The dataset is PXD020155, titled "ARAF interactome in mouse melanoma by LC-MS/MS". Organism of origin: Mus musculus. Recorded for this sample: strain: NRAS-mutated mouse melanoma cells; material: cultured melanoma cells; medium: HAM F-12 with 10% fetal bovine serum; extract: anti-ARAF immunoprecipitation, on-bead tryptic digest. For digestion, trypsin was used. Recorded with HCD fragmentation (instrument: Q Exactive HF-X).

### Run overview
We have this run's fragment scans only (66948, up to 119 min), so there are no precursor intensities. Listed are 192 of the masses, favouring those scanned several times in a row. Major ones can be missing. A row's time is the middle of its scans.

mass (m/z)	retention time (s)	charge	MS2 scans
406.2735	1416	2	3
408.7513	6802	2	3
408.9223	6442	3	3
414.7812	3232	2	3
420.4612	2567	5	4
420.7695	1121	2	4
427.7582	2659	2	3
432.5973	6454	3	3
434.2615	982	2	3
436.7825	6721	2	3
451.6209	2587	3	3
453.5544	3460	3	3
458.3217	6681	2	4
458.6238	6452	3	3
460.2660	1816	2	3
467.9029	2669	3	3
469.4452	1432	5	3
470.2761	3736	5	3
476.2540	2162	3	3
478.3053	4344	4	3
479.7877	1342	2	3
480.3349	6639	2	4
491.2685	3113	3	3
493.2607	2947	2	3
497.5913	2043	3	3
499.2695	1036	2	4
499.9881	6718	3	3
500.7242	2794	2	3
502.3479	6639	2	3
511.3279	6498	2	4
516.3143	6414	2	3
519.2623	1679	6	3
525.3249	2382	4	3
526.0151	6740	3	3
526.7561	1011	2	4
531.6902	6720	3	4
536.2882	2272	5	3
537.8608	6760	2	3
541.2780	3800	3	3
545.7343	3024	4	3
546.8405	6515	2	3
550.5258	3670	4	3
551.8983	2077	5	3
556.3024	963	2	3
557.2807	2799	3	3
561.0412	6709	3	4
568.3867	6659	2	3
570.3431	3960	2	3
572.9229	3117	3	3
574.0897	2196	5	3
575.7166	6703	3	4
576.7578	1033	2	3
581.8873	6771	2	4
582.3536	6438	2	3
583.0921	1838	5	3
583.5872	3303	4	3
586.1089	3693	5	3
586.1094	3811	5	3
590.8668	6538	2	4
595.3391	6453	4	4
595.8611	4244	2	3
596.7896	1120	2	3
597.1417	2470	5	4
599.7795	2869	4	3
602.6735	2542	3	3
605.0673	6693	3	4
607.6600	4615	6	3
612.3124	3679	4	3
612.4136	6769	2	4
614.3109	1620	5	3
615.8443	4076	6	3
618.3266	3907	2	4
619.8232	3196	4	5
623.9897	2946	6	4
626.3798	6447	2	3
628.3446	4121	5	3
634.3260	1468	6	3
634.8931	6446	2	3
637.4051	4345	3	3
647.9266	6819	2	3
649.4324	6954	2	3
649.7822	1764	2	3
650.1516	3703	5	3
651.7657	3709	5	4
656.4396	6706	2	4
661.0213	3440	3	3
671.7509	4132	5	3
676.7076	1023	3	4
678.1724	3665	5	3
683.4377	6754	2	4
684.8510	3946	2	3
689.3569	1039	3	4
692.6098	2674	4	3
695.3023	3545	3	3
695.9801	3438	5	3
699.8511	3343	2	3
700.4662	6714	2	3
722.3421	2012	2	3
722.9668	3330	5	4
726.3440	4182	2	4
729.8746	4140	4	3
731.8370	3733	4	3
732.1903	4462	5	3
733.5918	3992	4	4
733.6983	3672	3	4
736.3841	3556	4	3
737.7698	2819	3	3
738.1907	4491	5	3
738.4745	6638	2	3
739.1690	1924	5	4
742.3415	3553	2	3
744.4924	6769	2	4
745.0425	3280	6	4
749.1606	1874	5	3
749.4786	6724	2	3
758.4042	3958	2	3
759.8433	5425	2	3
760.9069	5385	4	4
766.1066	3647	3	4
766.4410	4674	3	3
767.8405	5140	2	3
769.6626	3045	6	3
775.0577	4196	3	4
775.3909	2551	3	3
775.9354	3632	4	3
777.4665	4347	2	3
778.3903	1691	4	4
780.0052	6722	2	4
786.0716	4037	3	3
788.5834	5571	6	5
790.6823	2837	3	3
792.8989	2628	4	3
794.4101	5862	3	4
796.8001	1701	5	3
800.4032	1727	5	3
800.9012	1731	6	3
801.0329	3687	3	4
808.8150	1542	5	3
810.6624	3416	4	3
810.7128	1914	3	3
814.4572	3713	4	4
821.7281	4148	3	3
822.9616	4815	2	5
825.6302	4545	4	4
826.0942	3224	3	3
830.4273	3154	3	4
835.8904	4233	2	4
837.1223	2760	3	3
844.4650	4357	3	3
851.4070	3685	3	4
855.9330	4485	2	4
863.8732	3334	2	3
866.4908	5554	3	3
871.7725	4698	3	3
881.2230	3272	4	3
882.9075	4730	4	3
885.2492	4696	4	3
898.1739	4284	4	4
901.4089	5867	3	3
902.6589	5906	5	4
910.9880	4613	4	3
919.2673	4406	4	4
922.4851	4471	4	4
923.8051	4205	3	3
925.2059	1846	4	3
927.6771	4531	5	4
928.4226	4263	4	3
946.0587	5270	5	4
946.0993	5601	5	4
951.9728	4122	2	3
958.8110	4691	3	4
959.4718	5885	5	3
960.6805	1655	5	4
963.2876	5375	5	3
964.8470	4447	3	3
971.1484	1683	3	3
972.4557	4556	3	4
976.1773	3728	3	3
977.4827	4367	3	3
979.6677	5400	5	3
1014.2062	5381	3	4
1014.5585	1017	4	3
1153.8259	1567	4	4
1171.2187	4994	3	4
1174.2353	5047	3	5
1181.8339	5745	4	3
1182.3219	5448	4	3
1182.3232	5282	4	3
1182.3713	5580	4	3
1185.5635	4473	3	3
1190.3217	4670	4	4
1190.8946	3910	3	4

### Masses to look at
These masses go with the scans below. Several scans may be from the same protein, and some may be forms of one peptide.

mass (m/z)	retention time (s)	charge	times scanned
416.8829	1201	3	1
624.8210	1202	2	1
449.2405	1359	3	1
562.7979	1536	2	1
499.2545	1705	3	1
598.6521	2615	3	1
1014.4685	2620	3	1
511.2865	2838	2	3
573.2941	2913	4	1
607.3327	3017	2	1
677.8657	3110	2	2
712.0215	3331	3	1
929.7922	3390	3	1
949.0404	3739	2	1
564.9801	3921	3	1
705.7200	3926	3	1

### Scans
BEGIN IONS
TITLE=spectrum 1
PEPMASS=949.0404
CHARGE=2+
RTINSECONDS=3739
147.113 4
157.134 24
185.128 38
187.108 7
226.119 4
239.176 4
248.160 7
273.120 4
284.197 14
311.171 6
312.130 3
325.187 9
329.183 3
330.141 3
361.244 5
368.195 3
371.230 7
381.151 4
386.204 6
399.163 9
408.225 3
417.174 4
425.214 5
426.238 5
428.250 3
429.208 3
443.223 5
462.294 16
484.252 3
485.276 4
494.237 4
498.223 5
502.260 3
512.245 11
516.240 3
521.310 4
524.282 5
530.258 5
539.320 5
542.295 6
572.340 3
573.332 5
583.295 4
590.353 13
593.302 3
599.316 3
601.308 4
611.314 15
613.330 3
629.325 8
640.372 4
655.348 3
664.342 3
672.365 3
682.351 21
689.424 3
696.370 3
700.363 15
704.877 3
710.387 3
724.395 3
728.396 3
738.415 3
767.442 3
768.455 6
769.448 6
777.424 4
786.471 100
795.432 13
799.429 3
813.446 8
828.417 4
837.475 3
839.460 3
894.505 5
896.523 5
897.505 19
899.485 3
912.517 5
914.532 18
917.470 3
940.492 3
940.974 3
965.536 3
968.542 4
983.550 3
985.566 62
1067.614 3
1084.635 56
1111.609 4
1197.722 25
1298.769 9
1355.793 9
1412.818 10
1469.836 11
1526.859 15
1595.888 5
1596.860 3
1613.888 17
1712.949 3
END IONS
Peptide call: AIVSGGGGTIVAQPVQTLTK
Estimated probability: 0.99
Source protein: YEATS domain-containing protein 2 (Yeats2, Q3TUF7)
Peak labels: 147.113 -> y1; 157.134 -> a2; 185.128 -> b2; 187.108 -> int(VS); 226.119 -> int(QP); 248.160 -> y2; 273.120 -> int(GGGT); 284.197 -> b3; 311.171 -> int(VQT-H2O); 325.187 -> int(QPV); 329.183 -> int(VQT); 361.244 -> y3; 371.230 -> b4; 426.238 -> int(PVQT); 428.250 -> b5; 462.294 -> y4; 485.276 -> b6; 524.282 -> b7-H2O; 539.320 -> int(PVQTL); 542.295 -> b7; 572.340 -> y5-H2O; 573.332 -> y5-NH3; 590.353 -> y5; 599.316 -> b8; 640.372 -> int(PVQTLT); 672.365 -> a9; 682.351 -> b9-H2O; 689.424 -> y6; 700.363 -> b9; 768.455 -> y7-H2O; 769.448 -> y7-NH3; 786.471 -> y7; 795.432 -> b10-H2O; 813.446 -> b10; 894.505 -> b11-H2O; 896.523 -> y8-H2O; 897.505 -> y8-NH3; 912.517 -> b11; 914.532 -> y8; 965.536 -> b12-H2O; 968.542 -> y9-NH3; 983.550 -> b12; 985.566 -> y9; 1067.614 -> y10-NH3; 1084.635 -> y10; 1111.609 -> b13; 1197.722 -> y11; 1298.769 -> y12; 1355.793 -> y13; 1412.818 -> y14; 1469.836 -> y15; 1526.859 -> y16; 1595.888 -> y17-H2O; 1596.860 -> y17-NH3; 1613.888 -> y17; 1712.949 -> y18

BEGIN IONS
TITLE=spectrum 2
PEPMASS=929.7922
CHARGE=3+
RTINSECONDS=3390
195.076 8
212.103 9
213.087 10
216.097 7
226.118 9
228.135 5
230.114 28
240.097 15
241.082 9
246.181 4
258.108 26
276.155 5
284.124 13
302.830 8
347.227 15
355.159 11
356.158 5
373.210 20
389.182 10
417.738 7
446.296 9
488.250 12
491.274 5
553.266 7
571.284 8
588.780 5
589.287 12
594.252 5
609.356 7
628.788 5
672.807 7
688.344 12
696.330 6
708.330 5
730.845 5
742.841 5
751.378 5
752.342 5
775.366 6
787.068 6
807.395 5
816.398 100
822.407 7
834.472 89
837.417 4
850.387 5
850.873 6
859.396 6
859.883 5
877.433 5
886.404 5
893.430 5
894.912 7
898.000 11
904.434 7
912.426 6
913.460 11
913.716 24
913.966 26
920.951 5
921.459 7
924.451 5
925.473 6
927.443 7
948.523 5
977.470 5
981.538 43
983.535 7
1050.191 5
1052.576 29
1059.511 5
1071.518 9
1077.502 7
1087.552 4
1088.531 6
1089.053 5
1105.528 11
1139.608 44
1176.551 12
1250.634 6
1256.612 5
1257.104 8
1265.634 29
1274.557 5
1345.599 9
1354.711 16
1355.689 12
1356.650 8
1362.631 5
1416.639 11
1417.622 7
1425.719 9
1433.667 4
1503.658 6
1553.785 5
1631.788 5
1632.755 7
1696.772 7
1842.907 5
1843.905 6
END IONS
Peptide call: QEPGEAPHVSTTGAASQSAFPQYVTVK
Estimated probability: 0.99
Source protein: YEATS domain-containing protein 2 (Yeats2, Q3TUF7)
Peak labels: 216.097 -> int(SQ); 226.118 -> int(PQ); 230.114 -> a2; 240.097 -> b2-H2O; 241.082 -> b2-NH3; 246.181 -> y2; 258.108 -> b2; 284.124 -> int(EPG); 347.227 -> y3; 355.159 -> b3; 389.182 -> int(PQY); 417.738 -> y7^2; 446.296 -> y4; 488.250 -> int(PQYV); 491.274 -> y8^2; 594.252 -> b6-H2O; 609.356 -> y5; 672.807 -> b14-H2O^2; 708.330 -> b15-H2O^2; 752.342 -> b16-NH3^2; 834.472 -> y7; 859.396 -> b18-H2O^2; 859.883 -> b18-NH3^2; 894.912 -> b19-H2O^2; 913.460 -> y18-NH3^2; 927.443 -> b9-H2O; 981.538 -> y8; 1052.576 -> y9; 1139.608 -> y10; 1250.634 -> y11-NH3; 1256.612 -> y25-H2O^2; 1257.104 -> y25-NH3^2; 1265.634 -> y25^2; 1274.557 -> b13-NH3; 1345.599 -> b14-NH3; 1354.711 -> y12; 1362.631 -> b14; 1416.639 -> b15-NH3; 1425.719 -> y13; 1433.667 -> b15; 1503.658 -> b16-NH3; 1553.785 -> y15; 1842.907 -> y18; 1843.905 -> y18 iso1

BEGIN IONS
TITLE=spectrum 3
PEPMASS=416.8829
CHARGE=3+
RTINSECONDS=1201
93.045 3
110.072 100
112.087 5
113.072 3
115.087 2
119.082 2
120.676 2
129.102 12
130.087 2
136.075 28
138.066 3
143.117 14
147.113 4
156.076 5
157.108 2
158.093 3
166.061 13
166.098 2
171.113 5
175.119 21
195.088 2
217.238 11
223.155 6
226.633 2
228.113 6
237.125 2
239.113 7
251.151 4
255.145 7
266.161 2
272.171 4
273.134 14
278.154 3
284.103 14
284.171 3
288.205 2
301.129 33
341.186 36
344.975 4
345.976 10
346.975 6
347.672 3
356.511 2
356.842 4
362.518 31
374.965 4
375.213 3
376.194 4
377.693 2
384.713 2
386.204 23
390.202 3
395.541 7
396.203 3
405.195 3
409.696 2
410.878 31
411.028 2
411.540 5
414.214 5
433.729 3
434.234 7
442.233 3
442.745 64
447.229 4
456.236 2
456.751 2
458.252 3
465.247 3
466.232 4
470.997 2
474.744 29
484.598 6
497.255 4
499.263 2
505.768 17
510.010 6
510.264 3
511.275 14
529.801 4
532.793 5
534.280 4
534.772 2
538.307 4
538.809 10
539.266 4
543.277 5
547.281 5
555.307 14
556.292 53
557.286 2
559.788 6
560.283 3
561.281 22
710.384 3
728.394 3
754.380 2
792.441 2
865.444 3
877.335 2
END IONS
Peptide call: HTQNGRPWPR
Estimated probability: 0.99
Source protein: RNA-binding motif, single-stranded-interacting protein 3 (Rbms3, Q8BWL5)
Peak labels: 110.072 -> Imm-H; 112.087 -> Imm-R-NH3; 157.108 -> y1-H2O; 158.093 -> y1-NH3; 175.119 -> y1; 239.113 -> b2; 255.145 -> y2-NH3; 272.171 -> y2; 278.154 -> y4^2; 347.672 -> b6^2; 384.713 -> y6^2; 396.203 -> b7^2; 410.878 -> p-H2O^3; 458.252 -> y3; 497.255 -> y8-NH3^2; 505.768 -> y8^2; 547.281 -> y9-H2O^2; 555.307 -> y4; 556.292 -> y9^2; 865.444 -> y7-NH3

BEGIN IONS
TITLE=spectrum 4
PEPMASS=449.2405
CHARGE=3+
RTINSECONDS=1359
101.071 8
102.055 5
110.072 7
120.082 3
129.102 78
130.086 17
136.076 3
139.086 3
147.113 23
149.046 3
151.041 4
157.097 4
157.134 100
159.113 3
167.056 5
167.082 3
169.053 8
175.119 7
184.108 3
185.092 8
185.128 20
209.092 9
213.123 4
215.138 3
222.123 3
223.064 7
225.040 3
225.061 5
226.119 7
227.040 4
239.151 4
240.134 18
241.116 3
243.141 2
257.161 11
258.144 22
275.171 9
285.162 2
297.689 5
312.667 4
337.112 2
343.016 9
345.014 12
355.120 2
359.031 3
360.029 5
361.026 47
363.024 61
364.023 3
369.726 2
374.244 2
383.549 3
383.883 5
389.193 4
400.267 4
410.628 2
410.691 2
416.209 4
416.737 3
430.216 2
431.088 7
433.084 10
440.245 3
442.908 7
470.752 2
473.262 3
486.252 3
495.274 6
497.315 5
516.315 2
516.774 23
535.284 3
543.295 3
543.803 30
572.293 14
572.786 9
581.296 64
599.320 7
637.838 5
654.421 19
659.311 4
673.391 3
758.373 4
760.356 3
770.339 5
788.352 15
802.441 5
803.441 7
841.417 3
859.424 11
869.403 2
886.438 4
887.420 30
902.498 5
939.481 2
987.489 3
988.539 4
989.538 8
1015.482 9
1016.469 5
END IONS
Peptide call: AIESSARDAAVQK
Estimated probability: 0.99
Source protein: YEATS domain-containing protein 2 (Yeats2, Q3TUF7)
Peak labels: 101.071 -> Imm-Q; 102.055 -> Imm-E; 129.102 -> y1-H2O; 130.086 -> y1-NH3; 147.113 -> y1; 157.134 -> a2; 185.128 -> b2; 257.161 -> y2-H2O; 258.144 -> y2-NH3; 275.171 -> y2; 473.262 -> y9^2; 516.315 -> y5; 516.774 -> y10^2; 572.293 -> y11-H2O^2; 572.786 -> y11-NH3^2; 581.296 -> y11^2; 637.838 -> y12^2

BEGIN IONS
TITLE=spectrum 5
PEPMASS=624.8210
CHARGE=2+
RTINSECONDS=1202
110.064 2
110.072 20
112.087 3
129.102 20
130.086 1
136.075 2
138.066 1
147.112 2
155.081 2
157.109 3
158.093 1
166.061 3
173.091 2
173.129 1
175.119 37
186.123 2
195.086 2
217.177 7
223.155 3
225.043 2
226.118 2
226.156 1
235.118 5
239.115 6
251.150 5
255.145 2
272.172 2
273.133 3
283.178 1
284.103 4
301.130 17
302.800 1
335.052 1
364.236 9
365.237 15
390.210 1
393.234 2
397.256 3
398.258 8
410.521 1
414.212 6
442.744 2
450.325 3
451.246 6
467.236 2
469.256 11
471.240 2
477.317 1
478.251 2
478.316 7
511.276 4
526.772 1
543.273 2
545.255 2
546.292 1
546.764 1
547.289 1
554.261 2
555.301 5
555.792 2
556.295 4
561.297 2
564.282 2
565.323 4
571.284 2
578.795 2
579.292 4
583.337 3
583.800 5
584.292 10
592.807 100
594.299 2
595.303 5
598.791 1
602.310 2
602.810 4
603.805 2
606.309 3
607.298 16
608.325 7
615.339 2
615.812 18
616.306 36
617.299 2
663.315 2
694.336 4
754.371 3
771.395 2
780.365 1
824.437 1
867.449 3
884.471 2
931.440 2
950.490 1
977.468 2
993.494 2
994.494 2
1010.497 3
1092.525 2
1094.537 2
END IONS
Same neutral mass as scan 3, at another charge and at about the same time. Shared peaks include scan 3's b2, y1, y2, y4 and y9^2.
Peptide call: HTQNGRPWPR
Estimated probability: 0.95
Source protein: RNA-binding motif, single-stranded-interacting protein 3 (Rbms3, Q8BWL5)
Peak labels: 110.072 -> Imm-H; 112.087 -> Imm-R-NH3; 157.109 -> y1-H2O; 158.093 -> y1-NH3; 175.119 -> y1; 239.115 -> b2; 255.145 -> y2-NH3; 272.172 -> y2; 547.289 -> y9-H2O^2; 555.301 -> y4; 556.295 -> y9^2; 615.812 -> p-H2O^2; 616.306 -> p-NH3^2; 694.336 -> b6; 977.468 -> b8; 993.494 -> y8-NH3; 994.494 -> y8-NH3 iso1; 1094.537 -> y9-NH3

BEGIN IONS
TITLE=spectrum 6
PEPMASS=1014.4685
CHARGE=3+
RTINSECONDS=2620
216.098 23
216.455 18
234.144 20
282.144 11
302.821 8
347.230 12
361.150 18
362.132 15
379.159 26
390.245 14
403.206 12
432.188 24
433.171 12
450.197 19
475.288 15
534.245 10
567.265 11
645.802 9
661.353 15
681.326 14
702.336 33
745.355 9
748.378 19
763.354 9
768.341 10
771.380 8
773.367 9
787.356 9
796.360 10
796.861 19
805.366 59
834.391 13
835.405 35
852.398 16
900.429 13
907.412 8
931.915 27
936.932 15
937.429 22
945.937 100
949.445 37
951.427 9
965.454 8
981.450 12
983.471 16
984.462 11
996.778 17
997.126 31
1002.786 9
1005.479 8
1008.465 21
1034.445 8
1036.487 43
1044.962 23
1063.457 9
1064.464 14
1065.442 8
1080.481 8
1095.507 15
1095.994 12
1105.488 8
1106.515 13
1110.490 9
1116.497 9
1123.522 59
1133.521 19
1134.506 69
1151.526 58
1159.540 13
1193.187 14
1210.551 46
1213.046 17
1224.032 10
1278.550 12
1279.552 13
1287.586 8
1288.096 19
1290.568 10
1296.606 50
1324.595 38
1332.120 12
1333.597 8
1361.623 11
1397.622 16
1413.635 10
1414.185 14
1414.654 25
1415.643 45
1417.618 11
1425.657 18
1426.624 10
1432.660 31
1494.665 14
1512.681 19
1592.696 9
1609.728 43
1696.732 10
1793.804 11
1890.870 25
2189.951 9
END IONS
Peptide call: QSYAPAPHPMAPPSPSTNSSSNSSGEQLSK
Estimated probability: 0.99
Source protein: RNA-binding motif, single-stranded-interacting protein 3 (Rbms3, Q8BWL5)
Peak labels: 216.098 -> b2; 234.144 -> y2; 282.144 -> int(PPS); 347.230 -> y3; 361.150 -> b3-H2O; 362.132 -> b3-NH3; 379.159 -> b3; 403.206 -> int(PAPH); 432.188 -> b4-H2O; 433.171 -> b4-NH3; 450.197 -> b4; 475.288 -> y4; 534.245 -> int(PHPMA); 567.265 -> b11-H2O^2; 661.353 -> y6; 748.378 -> y7; 796.360 -> y16-H2O^2; 796.861 -> y16-NH3^2; 805.366 -> y16^2; 834.391 -> b8-H2O; 835.405 -> y8; 852.398 -> b8; 907.412 -> b18-H2O^2; 936.932 -> y19-H2O^2; 937.429 -> y19-NH3^2; 945.937 -> y19^2; 949.445 -> b9; 951.427 -> b19-NH3^2; 981.450 -> y20^2; 1008.465 -> p-H2O^3; 1036.487 -> y10; 1063.457 -> b10-NH3; 1080.481 -> b10; 1095.507 -> y22^2; 1123.522 -> y11; 1133.521 -> b11-H2O; 1134.506 -> b11-NH3; 1151.526 -> b11; 1210.551 -> y12; 1287.586 -> y26-H2O^2; 1288.096 -> y26-NH3^2; 1296.606 -> y26^2; 1324.595 -> y13; 1332.120 -> y27^2; 1413.635 -> y28^2; 1414.654 -> b14-H2O; 1415.643 -> b14-NH3; 1425.657 -> y14; 1432.660 -> b14; 1494.665 -> y15-H2O; 1512.681 -> y15; 1592.696 -> y16-NH3; 1609.728 -> y16; 1696.732 -> y17; 1793.804 -> y18; 1890.870 -> y19; 2189.951 -> b22-NH3

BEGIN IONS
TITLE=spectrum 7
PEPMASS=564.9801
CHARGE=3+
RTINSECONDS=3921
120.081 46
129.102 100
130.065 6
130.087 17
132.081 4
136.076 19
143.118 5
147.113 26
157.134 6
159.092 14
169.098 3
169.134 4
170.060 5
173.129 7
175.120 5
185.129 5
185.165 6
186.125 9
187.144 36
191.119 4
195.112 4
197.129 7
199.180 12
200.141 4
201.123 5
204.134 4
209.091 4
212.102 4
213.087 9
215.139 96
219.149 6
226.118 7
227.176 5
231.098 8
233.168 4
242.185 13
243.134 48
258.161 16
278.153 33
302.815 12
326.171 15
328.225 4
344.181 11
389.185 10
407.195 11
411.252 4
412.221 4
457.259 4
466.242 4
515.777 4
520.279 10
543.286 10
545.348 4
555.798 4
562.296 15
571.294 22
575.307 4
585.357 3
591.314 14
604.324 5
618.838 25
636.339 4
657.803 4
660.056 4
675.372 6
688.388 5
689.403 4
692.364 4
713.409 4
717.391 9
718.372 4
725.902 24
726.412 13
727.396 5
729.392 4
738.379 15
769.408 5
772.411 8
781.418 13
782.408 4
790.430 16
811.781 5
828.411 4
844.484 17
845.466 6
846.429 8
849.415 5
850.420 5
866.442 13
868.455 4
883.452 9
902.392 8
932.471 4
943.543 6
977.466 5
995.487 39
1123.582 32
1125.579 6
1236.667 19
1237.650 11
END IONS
Peptide call: IETIIKEQFALEMK
Estimated probability: 0.99
Source protein: YEATS domain-containing protein 2 (Yeats2, Q3TUF7)
Peak labels: 120.081 -> Imm-F; 129.102 -> y1-H2O; 130.087 -> y1-NH3; 147.113 -> y1; 157.134 -> int(AL-CO); 185.129 -> int(AL); 199.180 -> int(II-CO); 213.087 -> int(ET-H2O); 215.139 -> a2; 227.176 -> int(II); 231.098 -> int(ET); 242.185 -> int(IK); 243.134 -> b2; 278.153 -> y2; 326.171 -> b3-H2O; 328.225 -> int(TII); 344.181 -> b3; 389.185 -> y3-H2O; 407.195 -> y3; 457.259 -> b4; 520.279 -> y4; 562.296 -> y9^2; 591.314 -> y5; 618.838 -> y10^2; 675.372 -> y11^2; 717.391 -> y12-NH3^2; 725.902 -> y12^2; 738.379 -> y6; 781.418 -> y13-H2O^2; 790.430 -> y13^2; 849.415 -> y7-NH3; 850.420 -> y7-NH3 iso1; 866.442 -> y7; 977.466 -> y8-H2O; 995.487 -> y8; 1123.582 -> y9; 1236.667 -> y10

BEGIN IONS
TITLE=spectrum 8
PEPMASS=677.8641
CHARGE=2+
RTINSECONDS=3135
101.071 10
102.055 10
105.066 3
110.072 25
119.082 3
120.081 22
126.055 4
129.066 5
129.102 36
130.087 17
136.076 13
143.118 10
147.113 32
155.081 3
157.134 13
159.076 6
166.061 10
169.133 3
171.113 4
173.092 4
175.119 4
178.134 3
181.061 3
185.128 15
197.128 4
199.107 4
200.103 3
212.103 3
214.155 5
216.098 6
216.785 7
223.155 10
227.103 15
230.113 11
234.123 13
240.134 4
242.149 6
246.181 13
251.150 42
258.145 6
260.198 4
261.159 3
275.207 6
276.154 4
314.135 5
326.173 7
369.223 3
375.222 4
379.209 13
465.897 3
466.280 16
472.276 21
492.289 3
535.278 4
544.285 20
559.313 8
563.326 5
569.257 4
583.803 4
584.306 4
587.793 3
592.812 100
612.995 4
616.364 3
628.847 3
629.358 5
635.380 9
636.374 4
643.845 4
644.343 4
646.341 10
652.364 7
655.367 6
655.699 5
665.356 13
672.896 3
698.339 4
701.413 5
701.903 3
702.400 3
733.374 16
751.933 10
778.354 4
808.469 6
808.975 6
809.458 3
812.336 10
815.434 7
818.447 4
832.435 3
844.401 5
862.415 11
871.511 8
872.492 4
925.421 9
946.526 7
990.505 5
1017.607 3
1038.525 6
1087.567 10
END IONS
Peptide call: GLPPGTTDQDLIK
Estimated probability: 0.99
Source protein: RNA-binding motif, single-stranded-interacting protein 3 (Rbms3, Q8BWL5)
Peak labels: 101.071 -> Imm-Q; 129.102 -> y1-H2O; 130.087 -> y1-NH3; 143.118 -> a2; 147.113 -> y1; 171.113 -> b2; 260.198 -> y2; 535.278 -> y10-H2O^2; 544.285 -> y10^2; 569.257 -> int(PPGTTD); 583.803 -> y11-H2O^2; 584.306 -> y11-NH3^2; 592.812 -> y11^2; 616.364 -> y5; 832.435 -> y7; 990.505 -> y9; 1087.567 -> y10

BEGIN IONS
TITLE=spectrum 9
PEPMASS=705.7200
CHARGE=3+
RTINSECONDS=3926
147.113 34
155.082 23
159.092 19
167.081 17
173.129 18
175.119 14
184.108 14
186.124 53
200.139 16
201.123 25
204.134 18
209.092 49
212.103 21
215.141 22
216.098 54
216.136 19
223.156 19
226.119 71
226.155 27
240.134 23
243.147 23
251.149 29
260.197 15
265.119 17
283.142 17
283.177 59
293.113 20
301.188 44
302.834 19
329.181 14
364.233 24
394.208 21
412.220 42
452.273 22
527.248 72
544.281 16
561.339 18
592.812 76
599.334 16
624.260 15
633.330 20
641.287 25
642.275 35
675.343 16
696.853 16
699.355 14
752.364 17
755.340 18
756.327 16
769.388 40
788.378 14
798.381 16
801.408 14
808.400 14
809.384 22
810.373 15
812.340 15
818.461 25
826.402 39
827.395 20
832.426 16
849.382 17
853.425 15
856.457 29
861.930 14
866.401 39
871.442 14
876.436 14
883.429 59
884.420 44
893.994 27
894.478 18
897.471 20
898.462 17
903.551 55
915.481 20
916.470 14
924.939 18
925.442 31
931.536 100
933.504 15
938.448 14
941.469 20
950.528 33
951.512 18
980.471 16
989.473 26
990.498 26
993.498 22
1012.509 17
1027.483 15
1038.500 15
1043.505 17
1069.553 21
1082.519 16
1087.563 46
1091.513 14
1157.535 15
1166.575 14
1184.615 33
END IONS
Compared with scan 8, the neutral mass is about 760.42 Da heavier. Recurring here: scan 8's y1, y2, y7, y9, y10, y10^2 and y11^2. Shifted by that mass: that scan's b2 to 931.536 (b8 here).
Peptide call: TNLYIRGLPPGTTDQDLIK
Estimated probability: 0.99
Source protein: RNA-binding motif, single-stranded-interacting protein 3 (Rbms3, Q8BWL5)
Peak labels: 147.113 -> y1; 216.098 -> b2; 260.197 -> y2; 301.188 -> a3; 329.181 -> b3; 544.281 -> y10^2; 592.812 -> y11^2; 599.334 -> y5-NH3; 818.461 -> b7; 832.426 -> y7; 893.994 -> y16^2; 915.481 -> y8-H2O; 916.470 -> y8-NH3; 931.536 -> b8; 933.504 -> y8; 950.528 -> y17^2; 990.498 -> y9; 1069.553 -> y10-H2O; 1087.563 -> y10; 1184.615 -> y11

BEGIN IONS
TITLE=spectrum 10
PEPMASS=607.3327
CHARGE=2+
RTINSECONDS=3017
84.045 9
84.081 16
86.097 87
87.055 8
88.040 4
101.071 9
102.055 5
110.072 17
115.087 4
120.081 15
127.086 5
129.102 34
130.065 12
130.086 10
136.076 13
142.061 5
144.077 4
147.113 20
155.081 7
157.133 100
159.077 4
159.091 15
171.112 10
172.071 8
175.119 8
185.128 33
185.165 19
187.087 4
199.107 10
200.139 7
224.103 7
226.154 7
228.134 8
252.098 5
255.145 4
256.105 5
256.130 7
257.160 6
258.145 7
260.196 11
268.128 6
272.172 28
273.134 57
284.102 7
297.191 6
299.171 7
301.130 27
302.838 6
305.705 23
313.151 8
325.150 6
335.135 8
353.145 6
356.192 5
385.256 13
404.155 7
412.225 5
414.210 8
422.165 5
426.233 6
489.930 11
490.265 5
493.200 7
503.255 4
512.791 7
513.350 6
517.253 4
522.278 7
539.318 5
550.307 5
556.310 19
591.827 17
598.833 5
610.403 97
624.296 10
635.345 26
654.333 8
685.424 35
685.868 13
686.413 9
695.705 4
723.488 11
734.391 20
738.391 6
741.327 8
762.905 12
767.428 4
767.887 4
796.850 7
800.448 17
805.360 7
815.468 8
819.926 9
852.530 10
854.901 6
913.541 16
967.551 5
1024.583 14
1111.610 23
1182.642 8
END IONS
Peptide call: NWLDPAKEIK
Estimated probability: 0.99
Source protein: Band 4.1-like protein 2 (Epb41l2, O70318) (or a close relative)
Peak labels: 84.045 -> Imm-E-H2O; 84.081 -> Imm-K-NH3; 86.097 -> Imm-L/I; 87.055 -> a1; 88.040 -> Imm-D; 102.055 -> Imm-E; 129.102 -> y1-H2O; 130.086 -> y1-NH3; 147.113 -> y1; 159.091 -> Imm-W; 260.196 -> y2; 273.134 -> a2; 284.102 -> b2-NH3; 297.191 -> int(PAK); 301.130 -> b2; 414.210 -> b3; 426.233 -> int(PAKE); 539.318 -> int(PAKEI); 550.307 -> y9^2; 685.424 -> y6; 800.448 -> y7; 913.541 -> y8
Probable co-eluting peptide: AINGPTSASGDEIPKLPR, 3+, precursor 608.33. Ions: 175.119 -> y1; 185.128 -> b2; 272.172 -> y2; 299.171 -> b3; 356.192 -> b4; 385.256 -> y3; 513.350 -> y4; 610.403 -> y5; 723.488 -> y6; 852.530 -> y7; 967.551 -> y8; 1024.583 -> y9; 1111.610 -> y10; 1182.642 -> y11

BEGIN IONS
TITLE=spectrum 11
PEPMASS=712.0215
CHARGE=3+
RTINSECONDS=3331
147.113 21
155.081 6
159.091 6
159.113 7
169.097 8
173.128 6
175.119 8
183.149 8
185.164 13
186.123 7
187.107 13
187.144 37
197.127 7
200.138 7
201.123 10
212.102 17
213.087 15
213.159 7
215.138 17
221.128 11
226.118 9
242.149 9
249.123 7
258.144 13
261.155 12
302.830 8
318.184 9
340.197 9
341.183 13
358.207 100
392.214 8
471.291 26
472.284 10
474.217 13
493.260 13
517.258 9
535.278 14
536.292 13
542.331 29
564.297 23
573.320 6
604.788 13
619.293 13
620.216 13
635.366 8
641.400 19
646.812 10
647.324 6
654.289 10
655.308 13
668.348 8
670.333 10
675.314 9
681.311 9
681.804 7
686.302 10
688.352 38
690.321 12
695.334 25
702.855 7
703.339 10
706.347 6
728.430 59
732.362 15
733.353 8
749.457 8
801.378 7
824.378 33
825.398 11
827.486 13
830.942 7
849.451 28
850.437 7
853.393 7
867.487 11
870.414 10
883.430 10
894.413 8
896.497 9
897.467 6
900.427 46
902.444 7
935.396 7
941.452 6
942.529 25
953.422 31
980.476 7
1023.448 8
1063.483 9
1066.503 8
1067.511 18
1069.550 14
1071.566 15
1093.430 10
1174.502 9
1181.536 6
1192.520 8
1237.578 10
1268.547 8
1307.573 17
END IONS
Peptide call: TIKETDPDYEDVSVALPNK
Estimated probability: 0.99
Source protein: YEATS domain-containing protein 2 (Yeats2, Q3TUF7)
Peak labels: 147.113 -> y1; 159.113 -> int(VS-CO); 169.097 -> int(VS-H2O); 187.107 -> int(VS); 187.144 -> a2; 197.127 -> b2-H2O; 212.102 -> int(PN); 213.087 -> int(DP); 215.138 -> b2; 258.144 -> int(KE); 261.155 -> y2; 340.197 -> y3-H2O; 341.183 -> y3-NH3; 358.207 -> y3; 471.291 -> y4; 472.284 -> b4; 474.217 -> int(KETD); 536.292 -> y10^2; 542.331 -> y5; 573.320 -> b5; 620.216 -> int(PDYED); 641.400 -> y6; 654.289 -> b11^2; 670.333 -> b6-H2O; 688.352 -> b6; 706.347 -> p-NH3^3; 728.430 -> y7; 827.486 -> y8; 900.427 -> b8; 942.529 -> y9; 1063.483 -> b9; 1071.566 -> y10; 1192.520 -> b10; 1307.573 -> b11

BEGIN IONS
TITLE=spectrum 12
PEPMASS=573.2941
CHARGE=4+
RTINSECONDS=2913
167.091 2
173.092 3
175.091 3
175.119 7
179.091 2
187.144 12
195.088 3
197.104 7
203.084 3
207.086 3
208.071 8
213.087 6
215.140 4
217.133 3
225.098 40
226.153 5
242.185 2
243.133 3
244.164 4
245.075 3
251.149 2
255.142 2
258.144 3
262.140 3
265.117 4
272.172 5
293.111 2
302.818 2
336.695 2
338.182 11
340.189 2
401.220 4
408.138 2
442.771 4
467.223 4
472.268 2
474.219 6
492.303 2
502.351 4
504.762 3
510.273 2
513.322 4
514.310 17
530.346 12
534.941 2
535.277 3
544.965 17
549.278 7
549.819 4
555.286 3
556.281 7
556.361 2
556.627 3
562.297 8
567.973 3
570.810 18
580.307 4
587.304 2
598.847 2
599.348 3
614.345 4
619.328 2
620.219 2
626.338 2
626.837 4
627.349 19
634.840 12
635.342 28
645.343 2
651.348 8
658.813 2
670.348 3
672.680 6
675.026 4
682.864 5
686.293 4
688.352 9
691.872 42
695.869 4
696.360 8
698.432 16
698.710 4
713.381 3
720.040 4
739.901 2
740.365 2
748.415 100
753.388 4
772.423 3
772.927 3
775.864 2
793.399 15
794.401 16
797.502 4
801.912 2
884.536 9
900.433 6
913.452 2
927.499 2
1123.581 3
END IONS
Against scan 11, this peptide measures about 156.10 Da heavier. Recurring here: that scan's b2, b6 and b8. Moved by the same mass, divided by the ion's charge: that scan's y3 to 514.310 (y4 here), y5 to 698.432 (y6 here), y6 to 797.502 (y7 here), y7 to 884.536 (y8 here), y10^2 to 614.345 (y11^2 here).
Peptide call: TIKETDPDYEDVSVALPNKR
Estimated probability: 0.99
Source protein: YEATS domain-containing protein 2 (Yeats2, Q3TUF7)
Peak labels: 175.119 -> y1; 187.144 -> a2; 215.140 -> b2; 442.771 -> y8^2; 492.303 -> y9^2; 514.310 -> y4; 534.941 -> y14^3; 535.277 -> y14^3 iso1; 549.819 -> y10^2; 614.345 -> y11^2; 670.348 -> b6-H2O; 688.352 -> b6; 695.869 -> y12^2; 698.432 -> y6; 753.388 -> y13^2; 793.399 -> y14-NH3^2; 797.502 -> y7; 801.912 -> y14^2; 884.536 -> y8; 900.433 -> b8

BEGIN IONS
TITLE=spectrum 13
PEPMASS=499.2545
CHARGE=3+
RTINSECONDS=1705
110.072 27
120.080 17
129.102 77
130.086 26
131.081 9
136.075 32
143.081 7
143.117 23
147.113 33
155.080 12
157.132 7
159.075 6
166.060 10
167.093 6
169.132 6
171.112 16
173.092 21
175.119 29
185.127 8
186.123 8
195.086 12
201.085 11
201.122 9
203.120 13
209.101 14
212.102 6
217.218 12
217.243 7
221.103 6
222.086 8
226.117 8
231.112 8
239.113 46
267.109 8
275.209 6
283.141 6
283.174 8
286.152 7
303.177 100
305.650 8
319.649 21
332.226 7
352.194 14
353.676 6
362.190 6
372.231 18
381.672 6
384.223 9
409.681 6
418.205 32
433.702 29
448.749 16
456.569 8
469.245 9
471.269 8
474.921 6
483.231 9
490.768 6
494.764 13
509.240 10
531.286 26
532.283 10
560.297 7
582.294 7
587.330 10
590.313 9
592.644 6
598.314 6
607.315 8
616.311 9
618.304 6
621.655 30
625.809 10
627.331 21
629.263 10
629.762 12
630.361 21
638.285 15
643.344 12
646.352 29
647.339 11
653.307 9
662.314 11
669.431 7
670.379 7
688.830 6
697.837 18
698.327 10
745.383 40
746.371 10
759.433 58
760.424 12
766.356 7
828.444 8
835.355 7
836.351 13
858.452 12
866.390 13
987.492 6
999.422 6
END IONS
Peptide call: NKEHEIDVIDQR
Estimated probability: 0.99
Source protein: YEATS domain-containing protein 2 (Yeats2, Q3TUF7)
Peak labels: 110.072 -> Imm-H; 175.119 -> y1; 226.117 -> b2-NH3; 286.152 -> y2-NH3; 303.177 -> y2; 319.649 -> b5^2; 418.205 -> y3; 433.702 -> b7^2; 483.231 -> b8^2; 509.240 -> b4; 531.286 -> y4; 618.304 -> y10-H2O^2; 630.361 -> y5; 638.285 -> b5; 745.383 -> y6; 858.452 -> y7; 866.390 -> b7; 987.492 -> y8

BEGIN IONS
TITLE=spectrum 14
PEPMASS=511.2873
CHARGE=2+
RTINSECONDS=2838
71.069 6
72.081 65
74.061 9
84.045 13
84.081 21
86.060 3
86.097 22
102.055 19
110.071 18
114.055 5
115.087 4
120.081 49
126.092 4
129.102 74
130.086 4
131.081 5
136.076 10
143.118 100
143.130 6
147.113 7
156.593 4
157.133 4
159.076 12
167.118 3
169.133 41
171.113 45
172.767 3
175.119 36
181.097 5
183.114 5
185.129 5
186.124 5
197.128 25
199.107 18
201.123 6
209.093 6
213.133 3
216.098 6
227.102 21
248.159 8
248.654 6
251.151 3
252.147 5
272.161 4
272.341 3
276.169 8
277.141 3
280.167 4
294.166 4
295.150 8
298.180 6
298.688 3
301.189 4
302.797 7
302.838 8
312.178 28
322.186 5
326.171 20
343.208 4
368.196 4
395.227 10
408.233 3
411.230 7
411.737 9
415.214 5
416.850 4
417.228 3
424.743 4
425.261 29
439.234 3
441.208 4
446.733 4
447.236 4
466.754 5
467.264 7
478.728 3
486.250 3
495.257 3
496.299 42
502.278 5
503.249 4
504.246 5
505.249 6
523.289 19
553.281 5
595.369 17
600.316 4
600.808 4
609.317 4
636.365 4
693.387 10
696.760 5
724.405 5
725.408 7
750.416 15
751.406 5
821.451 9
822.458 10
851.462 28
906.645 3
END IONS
Peptide call: AVTGGLGAFTK
Estimated probability: 0.99
Source protein: YEATS domain-containing protein 2 (Yeats2, Q3TUF7)
Peak labels: 72.081 -> Imm-V; 74.061 -> Imm-T; 84.081 -> Imm-K-NH3; 86.097 -> Imm-L/I; 120.081 -> Imm-F; 129.102 -> y1-H2O; 130.086 -> y1-NH3; 143.118 -> a2; 147.113 -> y1; 171.113 -> b2; 216.098 -> int(TGG); 248.159 -> y2; 272.161 -> b3; 368.196 -> b5-H2O; 395.227 -> y3; 417.228 -> y9-H2O^2; 467.264 -> y10-NH3^2; 502.278 -> p-H2O^2; 523.289 -> y5; 636.365 -> y6; 693.387 -> y7; 750.416 -> y8; 851.462 -> y9

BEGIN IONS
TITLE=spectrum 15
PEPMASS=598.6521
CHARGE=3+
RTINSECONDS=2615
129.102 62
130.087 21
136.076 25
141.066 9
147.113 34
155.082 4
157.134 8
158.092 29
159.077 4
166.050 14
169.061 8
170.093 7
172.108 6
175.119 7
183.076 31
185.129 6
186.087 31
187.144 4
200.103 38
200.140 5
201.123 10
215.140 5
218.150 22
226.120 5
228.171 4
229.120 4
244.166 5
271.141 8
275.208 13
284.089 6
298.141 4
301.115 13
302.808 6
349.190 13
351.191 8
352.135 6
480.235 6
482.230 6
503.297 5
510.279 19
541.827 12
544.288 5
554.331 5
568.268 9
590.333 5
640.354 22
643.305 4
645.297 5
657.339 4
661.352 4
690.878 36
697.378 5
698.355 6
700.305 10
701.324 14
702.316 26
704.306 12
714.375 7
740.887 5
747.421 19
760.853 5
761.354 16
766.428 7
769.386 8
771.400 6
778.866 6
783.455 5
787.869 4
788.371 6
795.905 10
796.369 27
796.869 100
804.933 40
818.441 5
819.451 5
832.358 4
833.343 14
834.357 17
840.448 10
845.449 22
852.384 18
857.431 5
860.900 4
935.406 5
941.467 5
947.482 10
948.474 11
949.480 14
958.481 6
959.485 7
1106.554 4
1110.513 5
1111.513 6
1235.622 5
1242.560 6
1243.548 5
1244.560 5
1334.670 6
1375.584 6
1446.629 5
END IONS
Peptide call: NADLTGDETSRLFVKK
Estimated probability: 0.99
Source protein: YEATS domain-containing protein 2 (Yeats2, Q3TUF7)
Peak labels: 129.102 -> y1-H2O; 130.087 -> y1-NH3; 147.113 -> y1; 158.092 -> a2; 169.061 -> b2-NH3; 186.087 -> b2; 275.208 -> y2; 284.089 -> b3-NH3; 301.115 -> b3; 554.331 -> y9^2; 640.354 -> y11^2; 690.878 -> y12^2; 747.421 -> y13^2; 804.933 -> y14^2; 840.448 -> y15^2

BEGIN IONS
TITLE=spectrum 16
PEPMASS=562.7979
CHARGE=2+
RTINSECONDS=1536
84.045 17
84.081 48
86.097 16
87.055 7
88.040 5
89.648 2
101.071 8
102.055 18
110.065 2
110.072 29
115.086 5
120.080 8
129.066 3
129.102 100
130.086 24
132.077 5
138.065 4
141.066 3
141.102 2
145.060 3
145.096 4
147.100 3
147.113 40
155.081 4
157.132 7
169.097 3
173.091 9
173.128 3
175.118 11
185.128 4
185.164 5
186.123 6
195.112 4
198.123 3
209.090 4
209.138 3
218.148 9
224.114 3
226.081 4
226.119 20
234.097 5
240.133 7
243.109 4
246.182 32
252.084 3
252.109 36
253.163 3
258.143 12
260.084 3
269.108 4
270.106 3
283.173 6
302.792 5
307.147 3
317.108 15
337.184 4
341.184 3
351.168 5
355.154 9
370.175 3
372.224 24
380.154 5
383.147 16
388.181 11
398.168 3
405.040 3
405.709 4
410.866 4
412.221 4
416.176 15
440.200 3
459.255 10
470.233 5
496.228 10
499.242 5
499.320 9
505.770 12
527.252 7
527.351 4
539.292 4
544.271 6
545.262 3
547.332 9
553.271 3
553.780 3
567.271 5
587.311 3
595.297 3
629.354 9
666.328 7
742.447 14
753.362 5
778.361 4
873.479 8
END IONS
Peptide call: GGHMIAVSPQK
Estimated probability: 0.99
Source protein: YEATS domain-containing protein 2 (Yeats2, Q3TUF7)
Peak labels: 84.045 -> Imm-Q-NH3; 84.081 -> Imm-K-NH3; 86.097 -> Imm-L/I; 87.055 -> a2; 101.071 -> Imm-Q; 110.072 -> Imm-H; 129.102 -> y1-H2O; 130.086 -> y1-NH3; 147.113 -> y1; 224.114 -> a3; 234.097 -> b3-H2O; 252.109 -> b3; 258.143 -> y2-NH3; 355.154 -> a4; 372.224 -> y3; 383.147 -> b4; 459.255 -> y4; 496.228 -> b5; 505.770 -> y9^2; 553.780 -> p-H2O^2; 567.271 -> b6; 629.354 -> y6; 666.328 -> b7; 742.447 -> y7; 753.362 -> b8; 873.479 -> y8

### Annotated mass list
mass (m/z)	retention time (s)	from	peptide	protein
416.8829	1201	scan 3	HTQNGRPWPR	Rbms3
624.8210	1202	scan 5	HTQNGRPWPR	Rbms3
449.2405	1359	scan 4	AIESSARDAAVQK	Yeats2
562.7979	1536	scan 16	GGHMIAVSPQK	Yeats2
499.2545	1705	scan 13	NKEHEIDVIDQR	Yeats2
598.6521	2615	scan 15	NADLTGDETSRLFVKK	Yeats2
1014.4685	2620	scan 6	QSYAPAPHPMAPPSPSTNSSSNSSGEQLSK	Rbms3
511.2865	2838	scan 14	AVTGGLGAFTK	Yeats2
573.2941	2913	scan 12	TIKETDPDYEDVSVALPNKR	Yeats2
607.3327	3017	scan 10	NWLDPAKEIK	Epb41l2 (or a close relative)
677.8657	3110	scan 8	GLPPGTTDQDLIK	Rbms3
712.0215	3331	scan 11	TIKETDPDYEDVSVALPNK	Yeats2
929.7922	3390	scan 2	QEPGEAPHVSTTGAASQSAFPQYVTVK	Yeats2
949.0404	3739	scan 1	AIVSGGGGTIVAQPVQTLTK	Yeats2
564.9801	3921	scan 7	IETIIKEQFALEMK	Yeats2
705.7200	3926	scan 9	TNLYIRGLPPGTTDQDLIK	Rbms3

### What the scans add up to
- Scans 1, 2, 4, 7, 11, 12, 13, 14, 15 and 16: 10 peptides of YEATS domain-containing protein 2 (Yeats2, Q3TUF7). These scans cover residues 7-26, 29-67, 194-209, 576-586, 591-628 and 698-717 of its 1407 residues.
- Scans 3, 5, 6, 8 and 9: 4 peptides of RNA-binding motif, single-stranded-interacting protein 3 (Rbms3, Q8BWL5). These scans cover residues 26-74 and 231-240 of its 431 residues.